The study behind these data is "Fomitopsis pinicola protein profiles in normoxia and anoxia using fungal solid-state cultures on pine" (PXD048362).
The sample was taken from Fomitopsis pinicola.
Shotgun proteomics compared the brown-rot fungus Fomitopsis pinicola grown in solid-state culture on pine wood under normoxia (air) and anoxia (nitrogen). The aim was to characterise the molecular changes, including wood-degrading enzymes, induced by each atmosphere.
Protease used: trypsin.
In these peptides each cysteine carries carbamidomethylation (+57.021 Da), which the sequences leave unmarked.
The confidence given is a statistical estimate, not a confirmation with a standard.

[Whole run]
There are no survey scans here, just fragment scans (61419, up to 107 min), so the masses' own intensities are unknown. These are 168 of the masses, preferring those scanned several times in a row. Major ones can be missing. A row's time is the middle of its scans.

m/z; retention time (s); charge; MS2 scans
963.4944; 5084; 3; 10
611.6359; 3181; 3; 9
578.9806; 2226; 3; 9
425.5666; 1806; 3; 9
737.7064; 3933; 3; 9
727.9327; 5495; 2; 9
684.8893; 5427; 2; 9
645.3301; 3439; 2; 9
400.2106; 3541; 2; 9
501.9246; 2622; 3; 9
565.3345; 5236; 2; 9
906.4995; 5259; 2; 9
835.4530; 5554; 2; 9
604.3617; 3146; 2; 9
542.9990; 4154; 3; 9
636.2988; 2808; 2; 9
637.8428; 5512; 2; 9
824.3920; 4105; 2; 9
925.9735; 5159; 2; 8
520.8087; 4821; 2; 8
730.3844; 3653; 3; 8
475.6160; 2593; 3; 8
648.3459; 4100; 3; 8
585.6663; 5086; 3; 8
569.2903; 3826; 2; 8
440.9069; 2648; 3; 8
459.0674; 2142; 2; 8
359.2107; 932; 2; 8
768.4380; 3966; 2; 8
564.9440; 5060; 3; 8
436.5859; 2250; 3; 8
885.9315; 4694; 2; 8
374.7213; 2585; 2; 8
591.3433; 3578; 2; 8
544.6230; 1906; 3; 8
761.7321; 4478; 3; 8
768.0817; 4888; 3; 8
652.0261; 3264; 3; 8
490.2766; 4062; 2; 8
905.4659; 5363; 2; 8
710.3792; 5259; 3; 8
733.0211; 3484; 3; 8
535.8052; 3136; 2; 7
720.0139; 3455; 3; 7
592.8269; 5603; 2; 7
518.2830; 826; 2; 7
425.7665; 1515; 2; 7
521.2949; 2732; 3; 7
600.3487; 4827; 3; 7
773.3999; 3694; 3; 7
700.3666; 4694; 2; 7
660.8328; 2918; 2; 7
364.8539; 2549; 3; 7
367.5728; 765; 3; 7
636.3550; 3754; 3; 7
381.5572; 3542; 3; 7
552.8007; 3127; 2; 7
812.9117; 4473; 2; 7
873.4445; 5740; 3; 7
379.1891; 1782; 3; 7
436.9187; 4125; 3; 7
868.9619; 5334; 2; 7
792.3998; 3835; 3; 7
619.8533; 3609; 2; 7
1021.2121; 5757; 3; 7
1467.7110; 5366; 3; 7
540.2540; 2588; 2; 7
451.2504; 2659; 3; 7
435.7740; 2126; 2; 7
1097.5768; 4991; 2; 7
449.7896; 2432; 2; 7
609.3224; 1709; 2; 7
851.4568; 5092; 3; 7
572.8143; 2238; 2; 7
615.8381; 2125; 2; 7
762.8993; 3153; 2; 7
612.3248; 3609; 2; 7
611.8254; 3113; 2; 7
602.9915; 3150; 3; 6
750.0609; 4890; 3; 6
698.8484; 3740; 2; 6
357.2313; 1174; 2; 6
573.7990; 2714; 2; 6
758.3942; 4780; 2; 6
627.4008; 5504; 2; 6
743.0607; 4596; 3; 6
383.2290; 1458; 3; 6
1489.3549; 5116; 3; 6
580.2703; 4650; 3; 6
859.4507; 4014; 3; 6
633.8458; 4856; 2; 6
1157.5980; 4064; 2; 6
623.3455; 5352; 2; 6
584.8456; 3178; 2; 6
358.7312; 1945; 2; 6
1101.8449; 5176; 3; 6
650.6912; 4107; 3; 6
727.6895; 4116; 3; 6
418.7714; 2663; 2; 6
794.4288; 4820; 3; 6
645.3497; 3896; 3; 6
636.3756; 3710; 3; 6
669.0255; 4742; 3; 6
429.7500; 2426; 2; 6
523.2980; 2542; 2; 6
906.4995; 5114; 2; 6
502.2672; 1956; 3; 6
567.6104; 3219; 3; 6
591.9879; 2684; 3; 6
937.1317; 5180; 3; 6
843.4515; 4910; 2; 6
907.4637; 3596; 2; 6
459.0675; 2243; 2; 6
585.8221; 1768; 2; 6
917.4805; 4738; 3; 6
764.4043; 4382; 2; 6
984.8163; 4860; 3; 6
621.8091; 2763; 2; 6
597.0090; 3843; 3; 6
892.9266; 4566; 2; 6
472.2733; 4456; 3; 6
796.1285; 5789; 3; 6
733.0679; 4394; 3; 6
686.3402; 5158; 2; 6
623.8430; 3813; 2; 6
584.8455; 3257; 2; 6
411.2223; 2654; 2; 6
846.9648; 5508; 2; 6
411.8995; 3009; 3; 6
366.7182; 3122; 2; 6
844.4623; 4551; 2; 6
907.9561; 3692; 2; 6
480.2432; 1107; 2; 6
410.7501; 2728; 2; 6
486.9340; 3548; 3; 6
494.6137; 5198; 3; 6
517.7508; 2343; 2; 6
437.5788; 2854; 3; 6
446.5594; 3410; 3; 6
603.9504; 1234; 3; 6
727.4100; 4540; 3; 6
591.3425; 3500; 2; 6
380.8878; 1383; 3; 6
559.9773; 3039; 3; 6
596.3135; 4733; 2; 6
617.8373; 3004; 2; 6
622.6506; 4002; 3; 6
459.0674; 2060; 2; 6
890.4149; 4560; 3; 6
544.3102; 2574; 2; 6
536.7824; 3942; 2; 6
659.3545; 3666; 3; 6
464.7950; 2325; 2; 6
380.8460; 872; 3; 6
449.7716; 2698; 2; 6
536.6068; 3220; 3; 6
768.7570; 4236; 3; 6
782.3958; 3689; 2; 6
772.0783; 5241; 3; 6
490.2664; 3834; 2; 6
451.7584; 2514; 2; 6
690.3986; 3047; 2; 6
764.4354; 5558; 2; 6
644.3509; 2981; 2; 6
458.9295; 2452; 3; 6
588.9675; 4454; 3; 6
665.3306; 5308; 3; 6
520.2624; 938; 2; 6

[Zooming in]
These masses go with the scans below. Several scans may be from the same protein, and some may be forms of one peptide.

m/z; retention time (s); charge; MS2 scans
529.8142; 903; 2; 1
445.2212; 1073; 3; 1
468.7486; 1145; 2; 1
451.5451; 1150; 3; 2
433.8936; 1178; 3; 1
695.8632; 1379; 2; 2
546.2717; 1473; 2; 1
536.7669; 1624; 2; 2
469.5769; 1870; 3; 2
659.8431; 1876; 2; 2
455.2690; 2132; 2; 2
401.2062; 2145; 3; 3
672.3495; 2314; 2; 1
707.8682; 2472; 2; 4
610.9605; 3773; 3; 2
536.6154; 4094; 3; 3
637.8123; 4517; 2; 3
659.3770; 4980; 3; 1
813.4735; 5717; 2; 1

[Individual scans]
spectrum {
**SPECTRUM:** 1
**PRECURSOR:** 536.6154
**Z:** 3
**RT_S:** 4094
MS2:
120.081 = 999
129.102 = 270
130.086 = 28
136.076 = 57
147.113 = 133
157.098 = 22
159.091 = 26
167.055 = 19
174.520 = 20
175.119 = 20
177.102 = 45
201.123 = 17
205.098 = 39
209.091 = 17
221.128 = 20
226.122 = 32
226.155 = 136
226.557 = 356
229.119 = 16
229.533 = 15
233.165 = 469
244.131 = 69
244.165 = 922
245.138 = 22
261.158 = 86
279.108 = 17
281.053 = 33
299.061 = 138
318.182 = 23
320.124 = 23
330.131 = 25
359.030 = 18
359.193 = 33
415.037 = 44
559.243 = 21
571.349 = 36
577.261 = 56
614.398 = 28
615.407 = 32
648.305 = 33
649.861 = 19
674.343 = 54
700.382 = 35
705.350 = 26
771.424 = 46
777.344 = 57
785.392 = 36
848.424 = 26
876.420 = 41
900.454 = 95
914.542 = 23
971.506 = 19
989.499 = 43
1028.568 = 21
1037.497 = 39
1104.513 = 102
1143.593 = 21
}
What each peak is:
Imm-F	120.081
y1-H2O	129.102
y1-NH3	130.086
y1	147.113
int. GF-CO	177.102
int. EV-CO	201.123
int. GF	205.098
y2-H2O	226.155
int. EV	229.119
a2	233.165
int. DK	244.131
y2	244.165
b2	261.158
b3	318.182
int. GFD	320.124
int. EAE	330.131
y3	359.193
y5	571.349
y12²⁺	674.343
y6	700.382
y7	771.424
y9	1028.568
b9	1037.497
y10	1143.593
Possible sequences: {"FLGFDKEAEVLDPK": "secure, 99%"}
Source protein: Cytochrome P450 (FOMPIDRAFT_48847, S8F4S6, Fomitopsis schrenkii)

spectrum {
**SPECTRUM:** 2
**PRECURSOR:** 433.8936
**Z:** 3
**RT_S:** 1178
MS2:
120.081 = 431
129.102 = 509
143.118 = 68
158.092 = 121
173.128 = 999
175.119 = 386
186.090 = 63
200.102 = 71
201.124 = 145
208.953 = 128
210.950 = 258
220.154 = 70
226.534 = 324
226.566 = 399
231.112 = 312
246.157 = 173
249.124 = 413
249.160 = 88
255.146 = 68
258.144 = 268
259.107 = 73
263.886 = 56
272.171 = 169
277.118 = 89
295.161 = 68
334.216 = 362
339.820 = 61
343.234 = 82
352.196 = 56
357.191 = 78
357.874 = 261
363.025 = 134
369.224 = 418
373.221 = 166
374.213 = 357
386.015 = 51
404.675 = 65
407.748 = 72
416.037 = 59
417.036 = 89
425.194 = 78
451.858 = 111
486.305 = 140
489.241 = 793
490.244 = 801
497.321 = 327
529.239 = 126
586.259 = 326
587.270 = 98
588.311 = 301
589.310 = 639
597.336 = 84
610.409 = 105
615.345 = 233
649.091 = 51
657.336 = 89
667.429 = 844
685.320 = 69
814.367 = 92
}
What each peak is:
y1-NH3	158.092
y1	175.119
y2-NH3	255.146
y2	272.171
y3	373.221
y4	486.305
b5	529.239
b6	586.259
y5-H2O	597.336
y5	615.345
a7	657.336
b7	685.320
b8	814.367
Possible sequences: {"ARGEDGVEITPR": "probable, 90%"}
Source protein: Cytochrome P450 (FOMPIDRAFT_48847, S8F4S6, Fomitopsis schrenkii)
Likely interfering peptide: SIGIKPPR (2+), giving b2 201.124, b3 258.144, y3 369.224, y4 497.321, y6 667.429

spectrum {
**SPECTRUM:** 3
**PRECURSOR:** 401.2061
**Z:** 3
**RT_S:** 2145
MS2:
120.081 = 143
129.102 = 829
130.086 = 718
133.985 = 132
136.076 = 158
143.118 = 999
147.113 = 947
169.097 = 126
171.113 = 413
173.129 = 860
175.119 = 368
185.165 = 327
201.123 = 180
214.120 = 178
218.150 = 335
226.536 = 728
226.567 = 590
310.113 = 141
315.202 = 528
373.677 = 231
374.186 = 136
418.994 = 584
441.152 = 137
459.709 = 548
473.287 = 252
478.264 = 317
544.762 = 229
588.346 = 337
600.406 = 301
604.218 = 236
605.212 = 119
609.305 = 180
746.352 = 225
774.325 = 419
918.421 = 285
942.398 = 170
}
What each peak is:
y1-H2O	129.102
y1-NH3	130.086
Imm-Y	136.076
a2	143.118
y1	147.113
int. PA	169.097
b2	171.113
y2-NH3	201.123
y2	218.150
int. GDH	310.113
y3	315.202
int. GDHM	441.152
y8²⁺	459.709
y4	478.264
y10²⁺	544.762
y5	609.305
y8	918.421
Possible sequences: {"LGLGDHMYPAK": "secure, 99%"}
Source protein: Plasma membrane ATPase (FOMPIDRAFT_1025507, S8FCA1, Fomitopsis schrenkii)

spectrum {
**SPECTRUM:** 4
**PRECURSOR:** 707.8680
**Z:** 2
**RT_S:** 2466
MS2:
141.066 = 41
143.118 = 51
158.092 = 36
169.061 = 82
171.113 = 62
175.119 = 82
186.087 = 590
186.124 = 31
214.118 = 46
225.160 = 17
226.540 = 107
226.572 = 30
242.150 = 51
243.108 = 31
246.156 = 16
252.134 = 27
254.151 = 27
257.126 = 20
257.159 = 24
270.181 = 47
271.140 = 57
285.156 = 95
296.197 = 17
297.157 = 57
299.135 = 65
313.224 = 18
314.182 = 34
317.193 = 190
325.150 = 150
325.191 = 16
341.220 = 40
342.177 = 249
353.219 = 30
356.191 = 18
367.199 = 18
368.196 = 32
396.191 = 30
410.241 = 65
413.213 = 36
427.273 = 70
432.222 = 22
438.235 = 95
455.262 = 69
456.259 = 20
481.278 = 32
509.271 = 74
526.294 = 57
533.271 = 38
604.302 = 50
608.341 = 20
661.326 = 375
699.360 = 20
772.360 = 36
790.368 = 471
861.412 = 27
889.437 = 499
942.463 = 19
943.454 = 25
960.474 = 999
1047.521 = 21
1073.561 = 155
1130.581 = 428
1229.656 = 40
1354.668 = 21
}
What each peak is:
int. GI-CO	143.118
a2	158.092
b2-NH3	169.061
int. GI	171.113
y1	175.119
b2	186.087
int. NV-CO	186.124
int. NV	214.118
int. GIA	242.150
y2	246.156
a3	257.159
int. VGI	270.181
int. NVG	271.140
b3	285.156
a4	314.182
y3	317.193
b4-NH3	325.150
int. VGIA	341.220
b4	342.177
y4	432.222
b5-NH3	438.235
b5	455.262
b6-NH3	509.271
b6	526.294
y5	533.271
y6	604.302
b7-NH3	608.341
y7	661.326
p-NH3²⁺	699.360
y8-H2O	772.360
y8	790.368
y9	889.437
y10-H2O	942.463
y10-NH3	943.454
y10	960.474
y11	1073.561
y12	1130.581
y13	1229.656
Possible sequences: {"ANVGIAVEGATDAAR": "secure, 99%"}
Source protein: Plasma membrane ATPase (FOMPIDRAFT_1025507, S8FCA1, Fomitopsis schrenkii)

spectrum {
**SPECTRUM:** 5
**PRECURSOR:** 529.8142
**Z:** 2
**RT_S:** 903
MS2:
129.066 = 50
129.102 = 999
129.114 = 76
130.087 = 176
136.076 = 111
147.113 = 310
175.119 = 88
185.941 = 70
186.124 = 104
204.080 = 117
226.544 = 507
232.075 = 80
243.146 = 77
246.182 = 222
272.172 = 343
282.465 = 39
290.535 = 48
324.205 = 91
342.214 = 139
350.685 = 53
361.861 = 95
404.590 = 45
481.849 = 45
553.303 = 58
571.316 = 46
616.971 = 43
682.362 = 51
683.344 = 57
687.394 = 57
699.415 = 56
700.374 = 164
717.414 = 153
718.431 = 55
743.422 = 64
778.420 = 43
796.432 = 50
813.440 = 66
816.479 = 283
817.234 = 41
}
What each peak is:
y1-H2O	129.102
y1-NH3	130.087
y1	147.113
b2	243.146
y2	246.182
b3-H2O	324.205
b3	342.214
y7	717.414
b8	813.440
y8	816.479
Possible sequences: {"KNVALESAVK": "probable, 90%"}
Source protein: RING-type E3 ubiquitin transferase (DAEQUDRAFT_672676, A0A165P5T1, Daedalea quercina)

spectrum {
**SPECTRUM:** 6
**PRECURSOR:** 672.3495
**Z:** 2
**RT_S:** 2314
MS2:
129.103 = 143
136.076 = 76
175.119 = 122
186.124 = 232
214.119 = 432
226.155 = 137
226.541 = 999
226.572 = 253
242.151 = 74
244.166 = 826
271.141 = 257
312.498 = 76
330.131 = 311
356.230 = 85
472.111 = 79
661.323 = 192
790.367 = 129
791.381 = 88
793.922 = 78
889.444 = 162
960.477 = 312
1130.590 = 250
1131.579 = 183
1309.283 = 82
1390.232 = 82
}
Relative to scan 4, this peptide measures about 71.04 Da lighter. Recurring here: that scan's y1, y7, y8, y9, y10 and y12. Shifted by that mass: that scan's b3 to 214.119 (b2 here), b4 to 271.141 (b3 here).
What each peak is:
y1	175.119
a2	186.124
b2	214.119
int. GIA	242.151
b3	271.141
y7	661.323
y8	790.367
y9	889.444
y10	960.477
y12	1130.590
Possible sequences: {"NVGIAVEGATDAAR": "secure, 99%"}
Source protein: Plasma membrane ATPase (FOMPIDRAFT_1025507, S8FCA1, Fomitopsis schrenkii)

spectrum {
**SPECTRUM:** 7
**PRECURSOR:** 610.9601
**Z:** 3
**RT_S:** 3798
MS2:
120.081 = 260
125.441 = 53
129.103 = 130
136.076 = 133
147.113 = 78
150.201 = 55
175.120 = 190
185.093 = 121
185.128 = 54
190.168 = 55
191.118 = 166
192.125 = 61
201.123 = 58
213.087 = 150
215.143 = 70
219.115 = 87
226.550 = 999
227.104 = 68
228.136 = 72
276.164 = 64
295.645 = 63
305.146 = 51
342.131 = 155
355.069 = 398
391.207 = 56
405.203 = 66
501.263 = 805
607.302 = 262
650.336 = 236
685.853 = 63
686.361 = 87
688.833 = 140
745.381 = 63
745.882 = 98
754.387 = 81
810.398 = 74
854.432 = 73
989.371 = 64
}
What each peak is:
Imm-F	120.081
Imm-Y	136.076
y1	175.120
a2	185.093
int. AF-CO	191.118
b2	213.087
int. AF	219.115
int. PE	227.104
b3	342.131
y8²⁺	501.263
y10²⁺	607.302
y11²⁺	688.833
y12²⁺	745.381
y12²⁺ 13C	745.882
Possible sequences: {"DPELYPDPEAFRPER": "probable, 90%"}
Source protein: Cytochrome P450 (FOMPIDRAFT_48847, S8F4S6, Fomitopsis schrenkii)

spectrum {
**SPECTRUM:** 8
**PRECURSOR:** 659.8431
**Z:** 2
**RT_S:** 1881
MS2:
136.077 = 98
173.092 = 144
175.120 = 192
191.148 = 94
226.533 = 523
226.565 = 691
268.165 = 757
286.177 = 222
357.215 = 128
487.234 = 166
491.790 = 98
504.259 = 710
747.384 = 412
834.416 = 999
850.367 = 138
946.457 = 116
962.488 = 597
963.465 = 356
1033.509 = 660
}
What each peak is:
b2	173.092
y1	175.120
b3-H2O	268.165
b3	286.177
b4	357.215
y4-NH3	487.234
y4	504.259
y7	747.384
y8	834.416
y9	962.488
y10	1033.509
Possible sequences: {"ATIAQSSGVPMTR": "secure, 99%"}
Source protein: Plasma membrane ATPase (FOMPIDRAFT_1025507, S8FCA1, Fomitopsis schrenkii)

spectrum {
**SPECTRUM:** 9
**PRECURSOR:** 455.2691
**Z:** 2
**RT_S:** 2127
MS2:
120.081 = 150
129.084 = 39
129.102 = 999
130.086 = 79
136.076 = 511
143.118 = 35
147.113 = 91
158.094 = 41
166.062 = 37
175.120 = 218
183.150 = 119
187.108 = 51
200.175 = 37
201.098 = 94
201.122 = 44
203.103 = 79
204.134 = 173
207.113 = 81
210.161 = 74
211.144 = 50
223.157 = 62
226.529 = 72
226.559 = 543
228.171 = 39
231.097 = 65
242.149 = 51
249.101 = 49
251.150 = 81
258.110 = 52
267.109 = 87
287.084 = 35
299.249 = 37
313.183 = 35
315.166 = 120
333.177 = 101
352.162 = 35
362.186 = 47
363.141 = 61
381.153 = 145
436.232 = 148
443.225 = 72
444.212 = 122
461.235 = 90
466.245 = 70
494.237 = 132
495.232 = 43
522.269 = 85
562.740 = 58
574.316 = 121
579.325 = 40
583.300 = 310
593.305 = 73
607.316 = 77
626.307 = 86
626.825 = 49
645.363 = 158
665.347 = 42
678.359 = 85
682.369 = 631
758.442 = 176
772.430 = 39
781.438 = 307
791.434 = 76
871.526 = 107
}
What each peak is:
Imm-F	120.081
y1-NH3	158.094
y1	175.120
a2	200.175
b2-H2O	210.161
b2-NH3	211.144
b2	228.171
y6-NH3²⁺	333.177
y3-NH3	362.186
y4	436.232
y5	583.300
y6-NH3	665.347
y6	682.369
y7	781.438
Possible sequences: {"KVVFGFGR": "probable, 95%"}
Source protein: Cytochrome P450 (FOMPIDRAFT_48847, S8F4S6, Fomitopsis schrenkii)
Likely interfering peptide: INEHIIALQEGK (3+), giving y1 147.113, y2 204.134, y4 461.235, b4 494.237, y6 645.363, y7 758.442, y8 871.526

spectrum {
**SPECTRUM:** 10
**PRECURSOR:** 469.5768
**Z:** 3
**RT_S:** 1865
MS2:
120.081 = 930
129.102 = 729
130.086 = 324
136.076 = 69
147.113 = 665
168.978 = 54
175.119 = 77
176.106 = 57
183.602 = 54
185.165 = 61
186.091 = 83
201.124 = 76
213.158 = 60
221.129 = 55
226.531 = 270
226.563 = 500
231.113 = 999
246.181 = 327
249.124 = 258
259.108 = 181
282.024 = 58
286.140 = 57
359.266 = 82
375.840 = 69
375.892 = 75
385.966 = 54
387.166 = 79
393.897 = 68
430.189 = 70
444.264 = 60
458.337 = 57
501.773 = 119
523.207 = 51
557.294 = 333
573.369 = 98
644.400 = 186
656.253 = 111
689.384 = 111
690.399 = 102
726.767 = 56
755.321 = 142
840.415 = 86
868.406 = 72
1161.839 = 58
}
What each peak is:
Imm-F	120.081
y1-H2O	129.102
y1-NH3	130.086
y1	147.113
int. VI-CO	185.165
int. VI	213.158
y2	246.181
a2	249.124
b2-H2O	259.108
int. ADV	286.140
y3	359.266
b3-H2O	387.166
y8²⁺	444.264
y4	458.337
y9²⁺	501.773
y10-NH3²⁺	557.294
y5	573.369
y6	644.400
Possible sequences: {"EFQDDKADVIVK": "secure, 99%"}
Source protein: Eukaryotic translation initiation factor 4C (FOMPIDRAFT_1120317, S8EDT6, Fomitopsis schrenkii)

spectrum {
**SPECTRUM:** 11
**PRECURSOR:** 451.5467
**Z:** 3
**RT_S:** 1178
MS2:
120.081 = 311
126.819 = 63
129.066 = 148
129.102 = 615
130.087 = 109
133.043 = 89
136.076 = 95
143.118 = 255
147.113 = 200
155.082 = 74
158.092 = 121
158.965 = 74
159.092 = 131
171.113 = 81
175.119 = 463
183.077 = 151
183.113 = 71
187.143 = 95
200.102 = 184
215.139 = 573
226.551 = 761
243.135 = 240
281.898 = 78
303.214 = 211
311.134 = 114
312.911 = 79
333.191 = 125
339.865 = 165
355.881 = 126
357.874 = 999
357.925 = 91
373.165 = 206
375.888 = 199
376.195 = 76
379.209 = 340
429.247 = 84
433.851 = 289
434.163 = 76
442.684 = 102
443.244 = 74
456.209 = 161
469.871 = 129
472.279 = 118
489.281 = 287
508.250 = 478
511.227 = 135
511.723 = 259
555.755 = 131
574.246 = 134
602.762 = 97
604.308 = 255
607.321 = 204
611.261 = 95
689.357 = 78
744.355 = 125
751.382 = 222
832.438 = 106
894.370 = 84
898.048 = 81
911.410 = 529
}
What each peak is:
Imm-F	120.081
Imm-C(cam)	133.043
y1-NH3	158.092
y1	175.119
a2	215.139
b2	243.135
y2	303.214
y6²⁺	376.195
y7²⁺	456.209
y4	489.281
y8-H2O²⁺	511.227
y8-NH3²⁺	511.723
y9²⁺	555.755
y5	604.308
y10-H2O²⁺	611.261
y6	751.382
y7-NH3	894.370
y7	911.410
Possible sequences: {"LEAQCFDGEKR": "secure, 99%"}
Source protein: Eukaryotic translation initiation factor 4C (FOMPIDRAFT_1120317, S8EDT6, Fomitopsis schrenkii)

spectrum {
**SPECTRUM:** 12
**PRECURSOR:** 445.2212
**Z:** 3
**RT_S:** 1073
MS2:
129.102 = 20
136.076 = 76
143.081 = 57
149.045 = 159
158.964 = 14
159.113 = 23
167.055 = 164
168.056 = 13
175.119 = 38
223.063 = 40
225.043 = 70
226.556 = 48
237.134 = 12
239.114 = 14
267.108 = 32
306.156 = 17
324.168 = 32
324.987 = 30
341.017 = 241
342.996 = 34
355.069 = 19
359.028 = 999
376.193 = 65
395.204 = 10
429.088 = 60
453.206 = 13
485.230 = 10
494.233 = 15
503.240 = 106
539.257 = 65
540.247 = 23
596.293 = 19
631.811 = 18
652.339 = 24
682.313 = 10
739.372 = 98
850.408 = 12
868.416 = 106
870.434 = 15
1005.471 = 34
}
What each peak is:
Imm-Y	136.076
b2	143.081
y1	175.119
int. SVH-H2O	306.156
int. SVH	324.168
y3	376.193
int. ASVH	395.204
int. SVHE	453.206
y8-H2O²⁺	494.233
y8²⁺	503.240
y4	539.257
y10²⁺	596.293
y11²⁺	631.811
y5	652.339
b7	682.313
y6	739.372
y7-H2O	850.408
y7	868.416
y8	1005.471
Possible sequences: {"AASVHESLYSNR": "secure, 99%"}
Source protein: Plasma membrane ATPase (FOMPIDRAFT_1025507, S8FCA1, Fomitopsis schrenkii)

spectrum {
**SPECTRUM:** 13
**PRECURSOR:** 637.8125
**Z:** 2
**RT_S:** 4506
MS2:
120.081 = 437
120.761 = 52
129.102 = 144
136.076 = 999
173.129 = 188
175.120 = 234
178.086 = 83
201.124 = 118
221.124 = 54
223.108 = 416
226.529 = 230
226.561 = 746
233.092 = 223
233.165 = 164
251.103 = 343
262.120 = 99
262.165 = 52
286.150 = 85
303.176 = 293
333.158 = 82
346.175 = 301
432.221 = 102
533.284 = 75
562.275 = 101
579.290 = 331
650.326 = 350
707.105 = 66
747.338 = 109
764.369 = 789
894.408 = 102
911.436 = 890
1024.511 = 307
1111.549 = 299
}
What each peak is:
Imm-F	120.081
Imm-Y	136.076
int. SL-CO	173.129
y1	175.120
int. SL	201.124
a2	223.108
b2-H2O	233.092
b2	251.103
int. FN	262.120
y2-NH3	286.150
y2	303.176
int. FNA	333.158
b3-H2O	346.175
y3	432.221
y4	579.290
y5	650.326
y6-NH3	747.338
y6	764.369
y7-NH3	894.408
y7	911.436
y8	1024.511
y9	1111.549
Possible sequences: {"YSLFNAFEQR": "secure, 99%"}
Source protein: Protein YOP1 (FOMPIDRAFT_1124144, S8E4K5, Fomitopsis schrenkii)

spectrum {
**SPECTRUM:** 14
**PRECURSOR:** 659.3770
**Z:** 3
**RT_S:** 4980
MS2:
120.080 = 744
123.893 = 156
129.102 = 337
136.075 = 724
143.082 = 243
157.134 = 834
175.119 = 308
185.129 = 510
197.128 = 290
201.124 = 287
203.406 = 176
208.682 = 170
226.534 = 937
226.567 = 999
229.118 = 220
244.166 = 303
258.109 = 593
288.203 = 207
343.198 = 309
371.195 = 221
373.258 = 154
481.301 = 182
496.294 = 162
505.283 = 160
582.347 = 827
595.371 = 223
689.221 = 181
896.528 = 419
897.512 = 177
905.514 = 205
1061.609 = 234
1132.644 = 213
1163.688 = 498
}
What each peak is:
b2	143.082
y1	175.119
b3	258.109
y2	288.203
a4	343.198
b4	371.195
y4	496.294
y11²⁺	582.347
y5	595.371
y8	896.528
y11	1163.688
Possible sequences: {"AADIVLTEPGLSTIVHAIR": "secure, 99%"}
Source protein: Plasma membrane ATPase (FOMPIDRAFT_1025507, S8FCA1, Fomitopsis schrenkii)

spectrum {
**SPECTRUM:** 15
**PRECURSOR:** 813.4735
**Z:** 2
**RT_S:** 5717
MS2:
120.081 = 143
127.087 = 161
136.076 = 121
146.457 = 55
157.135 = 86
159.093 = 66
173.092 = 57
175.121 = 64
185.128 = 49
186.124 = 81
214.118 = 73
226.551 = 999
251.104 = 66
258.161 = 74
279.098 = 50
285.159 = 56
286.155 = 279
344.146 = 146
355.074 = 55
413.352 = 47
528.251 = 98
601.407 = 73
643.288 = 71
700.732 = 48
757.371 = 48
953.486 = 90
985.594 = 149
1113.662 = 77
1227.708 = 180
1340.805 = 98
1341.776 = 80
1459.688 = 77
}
What each peak is:
Imm-W	159.093
y1	175.121
a2	258.161
b2	286.155
y5	601.407
y9	985.594
y10	1113.662
y11	1227.708
y12	1340.805
Possible sequences: {"VWINQGDIVLLSLR": "probable, 90%"}
Source protein: Eukaryotic translation initiation factor 4C (FOMPIDRAFT_1120317, S8EDT6, Fomitopsis schrenkii)

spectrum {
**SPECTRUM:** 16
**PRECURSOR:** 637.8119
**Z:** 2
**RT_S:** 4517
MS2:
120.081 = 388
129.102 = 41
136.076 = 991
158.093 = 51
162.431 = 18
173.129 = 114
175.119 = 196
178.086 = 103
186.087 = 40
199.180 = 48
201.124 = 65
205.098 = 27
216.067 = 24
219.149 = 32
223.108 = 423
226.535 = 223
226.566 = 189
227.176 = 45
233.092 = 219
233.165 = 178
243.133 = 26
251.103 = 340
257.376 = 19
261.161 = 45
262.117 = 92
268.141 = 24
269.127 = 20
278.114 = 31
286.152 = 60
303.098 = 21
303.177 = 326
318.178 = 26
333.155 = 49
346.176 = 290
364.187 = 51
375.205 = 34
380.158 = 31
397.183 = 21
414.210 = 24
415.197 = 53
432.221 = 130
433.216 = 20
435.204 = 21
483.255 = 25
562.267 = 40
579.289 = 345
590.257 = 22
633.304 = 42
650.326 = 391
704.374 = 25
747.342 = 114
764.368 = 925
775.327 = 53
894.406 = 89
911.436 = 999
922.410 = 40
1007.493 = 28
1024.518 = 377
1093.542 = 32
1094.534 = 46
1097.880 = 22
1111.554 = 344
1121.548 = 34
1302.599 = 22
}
The same precursor as scan 13 and at about the same time. Recurring here: scan 13's y2, y3, y4, y5, y6, y7, y8 and y9.
What each peak is:
Imm-F	120.081
Imm-Y	136.076
y1-NH3	158.093
int. SL-CO	173.129
y1	175.119
int. NA	186.087
int. SL	201.124
a2	223.108
b2-H2O	233.092
int. LF-CO	233.165
b2	251.103
int. LF	261.161
int. FN	262.117
y2-NH3	286.152
y2	303.177
int. FNA	333.155
b3-H2O	346.176
b3	364.187
int. LFN	375.205
y3-H2O	414.210
y3-NH3	415.197
y3	432.221
y4-NH3	562.267
y4	579.289
y5-NH3	633.304
y5	650.326
y6-NH3	747.342
y6	764.368
y7-NH3	894.406
y7	911.436
y8-NH3	1007.493
y8	1024.518
y9-H2O	1093.542
y9-NH3	1094.534
y9	1111.554
Possible sequences: {"YSLFNAFEQR": "secure, 99%"}
Source protein: Protein YOP1 (FOMPIDRAFT_1124144, S8E4K5, Fomitopsis schrenkii)

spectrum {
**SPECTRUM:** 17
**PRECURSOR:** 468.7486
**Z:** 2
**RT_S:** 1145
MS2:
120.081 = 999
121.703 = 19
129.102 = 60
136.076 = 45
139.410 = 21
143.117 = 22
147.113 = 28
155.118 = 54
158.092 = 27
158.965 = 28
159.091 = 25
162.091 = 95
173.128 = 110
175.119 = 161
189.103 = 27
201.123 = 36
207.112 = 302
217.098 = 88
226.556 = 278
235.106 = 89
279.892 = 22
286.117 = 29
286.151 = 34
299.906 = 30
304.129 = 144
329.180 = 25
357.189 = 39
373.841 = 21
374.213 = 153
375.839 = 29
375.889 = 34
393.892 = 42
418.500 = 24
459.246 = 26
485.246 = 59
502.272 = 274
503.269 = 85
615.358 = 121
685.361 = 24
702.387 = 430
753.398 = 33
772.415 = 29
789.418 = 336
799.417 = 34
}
What each peak is:
Imm-F	120.081
y1-NH3	158.092
int. SI-CO	173.128
y1	175.119
int. SI	201.123
a2	207.112
b2-H2O	217.098
b2	235.106
y2-NH3	286.151
b3-H2O	304.129
int. SIQ	329.180
y3-NH3	357.189
y3	374.213
y4-NH3	485.246
y4	502.272
y5	615.358
y6-NH3	685.361
y6	702.387
y7	789.418
Possible sequences: {"FSSIQAQR": "secure, 99%"}
Source protein: Plasma membrane ATPase (FOMPIDRAFT_1025507, S8FCA1, Fomitopsis schrenkii)

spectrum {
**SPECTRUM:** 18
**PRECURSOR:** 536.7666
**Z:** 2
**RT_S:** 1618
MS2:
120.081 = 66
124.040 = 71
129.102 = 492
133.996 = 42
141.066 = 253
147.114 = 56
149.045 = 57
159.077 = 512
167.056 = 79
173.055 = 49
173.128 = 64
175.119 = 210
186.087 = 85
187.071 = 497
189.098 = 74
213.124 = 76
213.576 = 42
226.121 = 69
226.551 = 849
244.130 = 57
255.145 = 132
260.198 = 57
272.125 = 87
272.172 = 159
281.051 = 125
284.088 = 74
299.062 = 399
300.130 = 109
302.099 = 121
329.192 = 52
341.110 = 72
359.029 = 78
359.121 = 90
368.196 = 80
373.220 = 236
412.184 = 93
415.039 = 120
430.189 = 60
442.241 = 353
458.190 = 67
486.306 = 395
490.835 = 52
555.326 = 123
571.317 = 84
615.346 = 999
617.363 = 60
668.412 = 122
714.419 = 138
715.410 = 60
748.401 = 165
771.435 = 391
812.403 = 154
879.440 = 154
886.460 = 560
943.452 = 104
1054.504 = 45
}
Against scan 2, this peptide measures about 227.14 Da lighter. Recurring here: scan 2's y1, y2, y3, y4 and y5. Moved by the same mass: scan 2's b5 to 302.099 (b3 here), b6 to 359.121 (b4 here), b7 to 458.190 (b5 here).
What each peak is:
a2	159.077
int. DG	173.055
y1	175.119
b2	187.071
y2-NH3	255.145
int. DGV	272.125
y2	272.172
b3-H2O	284.088
b3	302.099
b4-H2O	341.110
b4	359.121
y3	373.220
b5	458.190
y4	486.306
y5	615.346
y6	714.419
y7	771.435
y8	886.460
Possible sequences: {"GEDGVEITPR": "secure, 99%"}
Source protein: Cytochrome P450 (FOMPIDRAFT_48847, S8F4S6, Fomitopsis schrenkii)

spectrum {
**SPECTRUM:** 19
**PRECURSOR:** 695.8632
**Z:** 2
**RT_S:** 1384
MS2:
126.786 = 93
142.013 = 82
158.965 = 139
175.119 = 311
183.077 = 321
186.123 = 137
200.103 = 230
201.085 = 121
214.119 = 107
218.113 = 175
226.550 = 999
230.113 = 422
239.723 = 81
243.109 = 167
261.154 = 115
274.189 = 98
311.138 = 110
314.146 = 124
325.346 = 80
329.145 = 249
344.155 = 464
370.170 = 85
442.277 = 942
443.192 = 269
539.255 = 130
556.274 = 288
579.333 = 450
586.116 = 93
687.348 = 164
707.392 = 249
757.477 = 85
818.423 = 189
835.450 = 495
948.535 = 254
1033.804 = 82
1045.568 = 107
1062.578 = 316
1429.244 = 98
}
What each peak is:
y1	175.119
b2-H2O	183.077
int. AQ	200.103
b2	201.085
int. QN	243.109
y2	274.189
b3-H2O	311.138
int. AQN	314.146
b3	329.145
y4	442.277
b4	443.192
b5-NH3	539.255
b5	556.274
y5	579.333
p-NH3²⁺	687.348
y6	707.392
y7-NH3	818.423
y7	835.450
y8	948.535
y9-NH3	1045.568
y9	1062.578
Possible sequences: {"(ac)-SAQNLQQHPAVR": "secure, 99%"}
Source protein: Protein YOP1 (FOMPIDRAFT_1124144, S8E4K5, Fomitopsis schrenkii)

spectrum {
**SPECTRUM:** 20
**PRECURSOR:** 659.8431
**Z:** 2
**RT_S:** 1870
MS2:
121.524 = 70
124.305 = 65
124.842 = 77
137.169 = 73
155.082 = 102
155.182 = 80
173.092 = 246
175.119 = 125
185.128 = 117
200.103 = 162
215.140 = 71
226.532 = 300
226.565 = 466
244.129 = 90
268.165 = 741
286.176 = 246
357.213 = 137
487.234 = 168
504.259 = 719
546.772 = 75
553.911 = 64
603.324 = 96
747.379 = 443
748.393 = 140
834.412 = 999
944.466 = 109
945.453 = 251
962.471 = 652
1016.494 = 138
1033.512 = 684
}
Same precursor as scan 8 and at about the same time. Recurring here: scan 8's b3, b4, y1, y4, y7, y8, y9 and y10.
What each peak is:
b2-H2O	155.082
b2	173.092
y1	175.119
int. IA	185.128
int. AQ	200.103
int. TI	215.140
int. SGV	244.129
b3-H2O	268.165
b3	286.176
b4	357.213
y4-NH3	487.234
y4	504.259
y5	603.324
y7	747.379
y8	834.412
y9-H2O	944.466
y9-NH3	945.453
y9	962.471
y10-NH3	1016.494
y10	1033.512
Possible sequences: {"ATIAQSSGVPMTR": "secure, 99%"}
Source protein: Plasma membrane ATPase (FOMPIDRAFT_1025507, S8FCA1, Fomitopsis schrenkii)

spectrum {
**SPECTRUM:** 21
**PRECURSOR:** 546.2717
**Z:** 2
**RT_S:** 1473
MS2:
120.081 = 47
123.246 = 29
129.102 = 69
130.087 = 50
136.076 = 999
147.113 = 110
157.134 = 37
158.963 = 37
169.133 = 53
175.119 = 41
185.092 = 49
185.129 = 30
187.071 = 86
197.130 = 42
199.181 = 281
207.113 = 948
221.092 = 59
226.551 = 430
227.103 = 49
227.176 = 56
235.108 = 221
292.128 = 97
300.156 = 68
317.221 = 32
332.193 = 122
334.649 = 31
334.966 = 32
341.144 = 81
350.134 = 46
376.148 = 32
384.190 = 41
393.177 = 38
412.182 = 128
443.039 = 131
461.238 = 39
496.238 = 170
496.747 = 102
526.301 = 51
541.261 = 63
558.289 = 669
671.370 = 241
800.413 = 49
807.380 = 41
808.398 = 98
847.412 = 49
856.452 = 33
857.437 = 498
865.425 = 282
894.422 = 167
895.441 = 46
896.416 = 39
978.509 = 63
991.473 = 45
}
What each peak is:
y1-H2O	129.102
y1-NH3	130.087
Imm-Y	136.076
y1	147.113
int. GE	187.071
a2	207.113
int. YG	221.092
int. PE	227.103
b2	235.108
b3	292.128
int. GEL	300.156
y3	332.193
int. PEN	341.144
int. YGE	350.134
int. PENA	412.182
y4	461.238
y5-NH3	541.261
y5	558.289
y6	671.370
y7	800.413
y8	857.437
Possible sequences: {"AYGELPENAK": "secure, 99%"}
Source protein: Eukaryotic translation initiation factor 4C (FOMPIDRAFT_1120317, S8EDT6, Fomitopsis schrenkii)

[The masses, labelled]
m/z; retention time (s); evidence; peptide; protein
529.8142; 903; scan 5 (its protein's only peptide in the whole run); KNVALESAVK; RING-type E3 ubiquitin transferase (A0A165P5T1) (rests on one peptide)
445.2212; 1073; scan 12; AASVHESLYSNR; Plasma membrane ATPase (S8FCA1)
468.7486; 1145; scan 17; FSSIQAQR; Plasma membrane ATPase (S8FCA1)
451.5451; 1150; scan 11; LEAQCFDGEKR; Eukaryotic translation initiation factor 4C (S8EDT6)
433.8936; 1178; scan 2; ARGEDGVEITPR; Cytochrome P450 (S8F4S6)
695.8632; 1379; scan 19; (ac)-SAQNLQQHPAVR; Protein YOP1 (S8E4K5)
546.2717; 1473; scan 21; AYGELPENAK; Eukaryotic translation initiation factor 4C (S8EDT6)
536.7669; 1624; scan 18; GEDGVEITPR; Cytochrome P450 (S8F4S6)
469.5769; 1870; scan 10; EFQDDKADVIVK; Eukaryotic translation initiation factor 4C (S8EDT6)
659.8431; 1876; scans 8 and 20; ATIAQSSGVPMTR; Plasma membrane ATPase (S8FCA1)
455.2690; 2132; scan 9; KVVFGFGR; Cytochrome P450 (S8F4S6)
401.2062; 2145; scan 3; LGLGDHMYPAK; Plasma membrane ATPase (S8FCA1)
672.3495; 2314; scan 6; NVGIAVEGATDAAR; Plasma membrane ATPase (S8FCA1)
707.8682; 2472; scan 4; ANVGIAVEGATDAAR; Plasma membrane ATPase (S8FCA1)
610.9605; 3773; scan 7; DPELYPDPEAFRPER; Cytochrome P450 (S8F4S6)
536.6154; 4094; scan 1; FLGFDKEAEVLDPK; Cytochrome P450 (S8F4S6)
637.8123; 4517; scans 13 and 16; YSLFNAFEQR; Protein YOP1 (S8E4K5)
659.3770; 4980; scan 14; AADIVLTEPGLSTIVHAIR; Plasma membrane ATPase (S8FCA1)
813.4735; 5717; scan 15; VWINQGDIVLLSLR; Eukaryotic translation initiation factor 4C (S8EDT6)

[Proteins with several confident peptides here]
- Scans 1, 2, 7, 9 and 18: 5 peptides of Cytochrome P450 (FOMPIDRAFT_48847, S8F4S6, Fomitopsis schrenkii). These scans cover residues 404-440 and 469-480 of its 516 residues.
- Scans 3, 4, 6, 8, 12, 14, 17 and 20: 7 peptides of Plasma membrane ATPase (FOMPIDRAFT_1025507, S8FCA1, Fomitopsis schrenkii). These scans cover residues 584-594, 657-671, 673-691, 925-937, 942-953 and 980-987 of its 1001 residues.
- Scans 10, 11, 15 and 21: 4 peptides of Eukaryotic translation initiation factor 4C (FOMPIDRAFT_1120317, S8EDT6, Fomitopsis schrenkii). These scans cover residues 41-51, 63-88 and 116-125 of its 154 residues.
- Scans 13, 16 and 19: 2 peptides of Protein YOP1 (FOMPIDRAFT_1124144, S8E4K5, Fomitopsis schrenkii). These scans cover residues 2-13 and 33-42 of its 180 residues.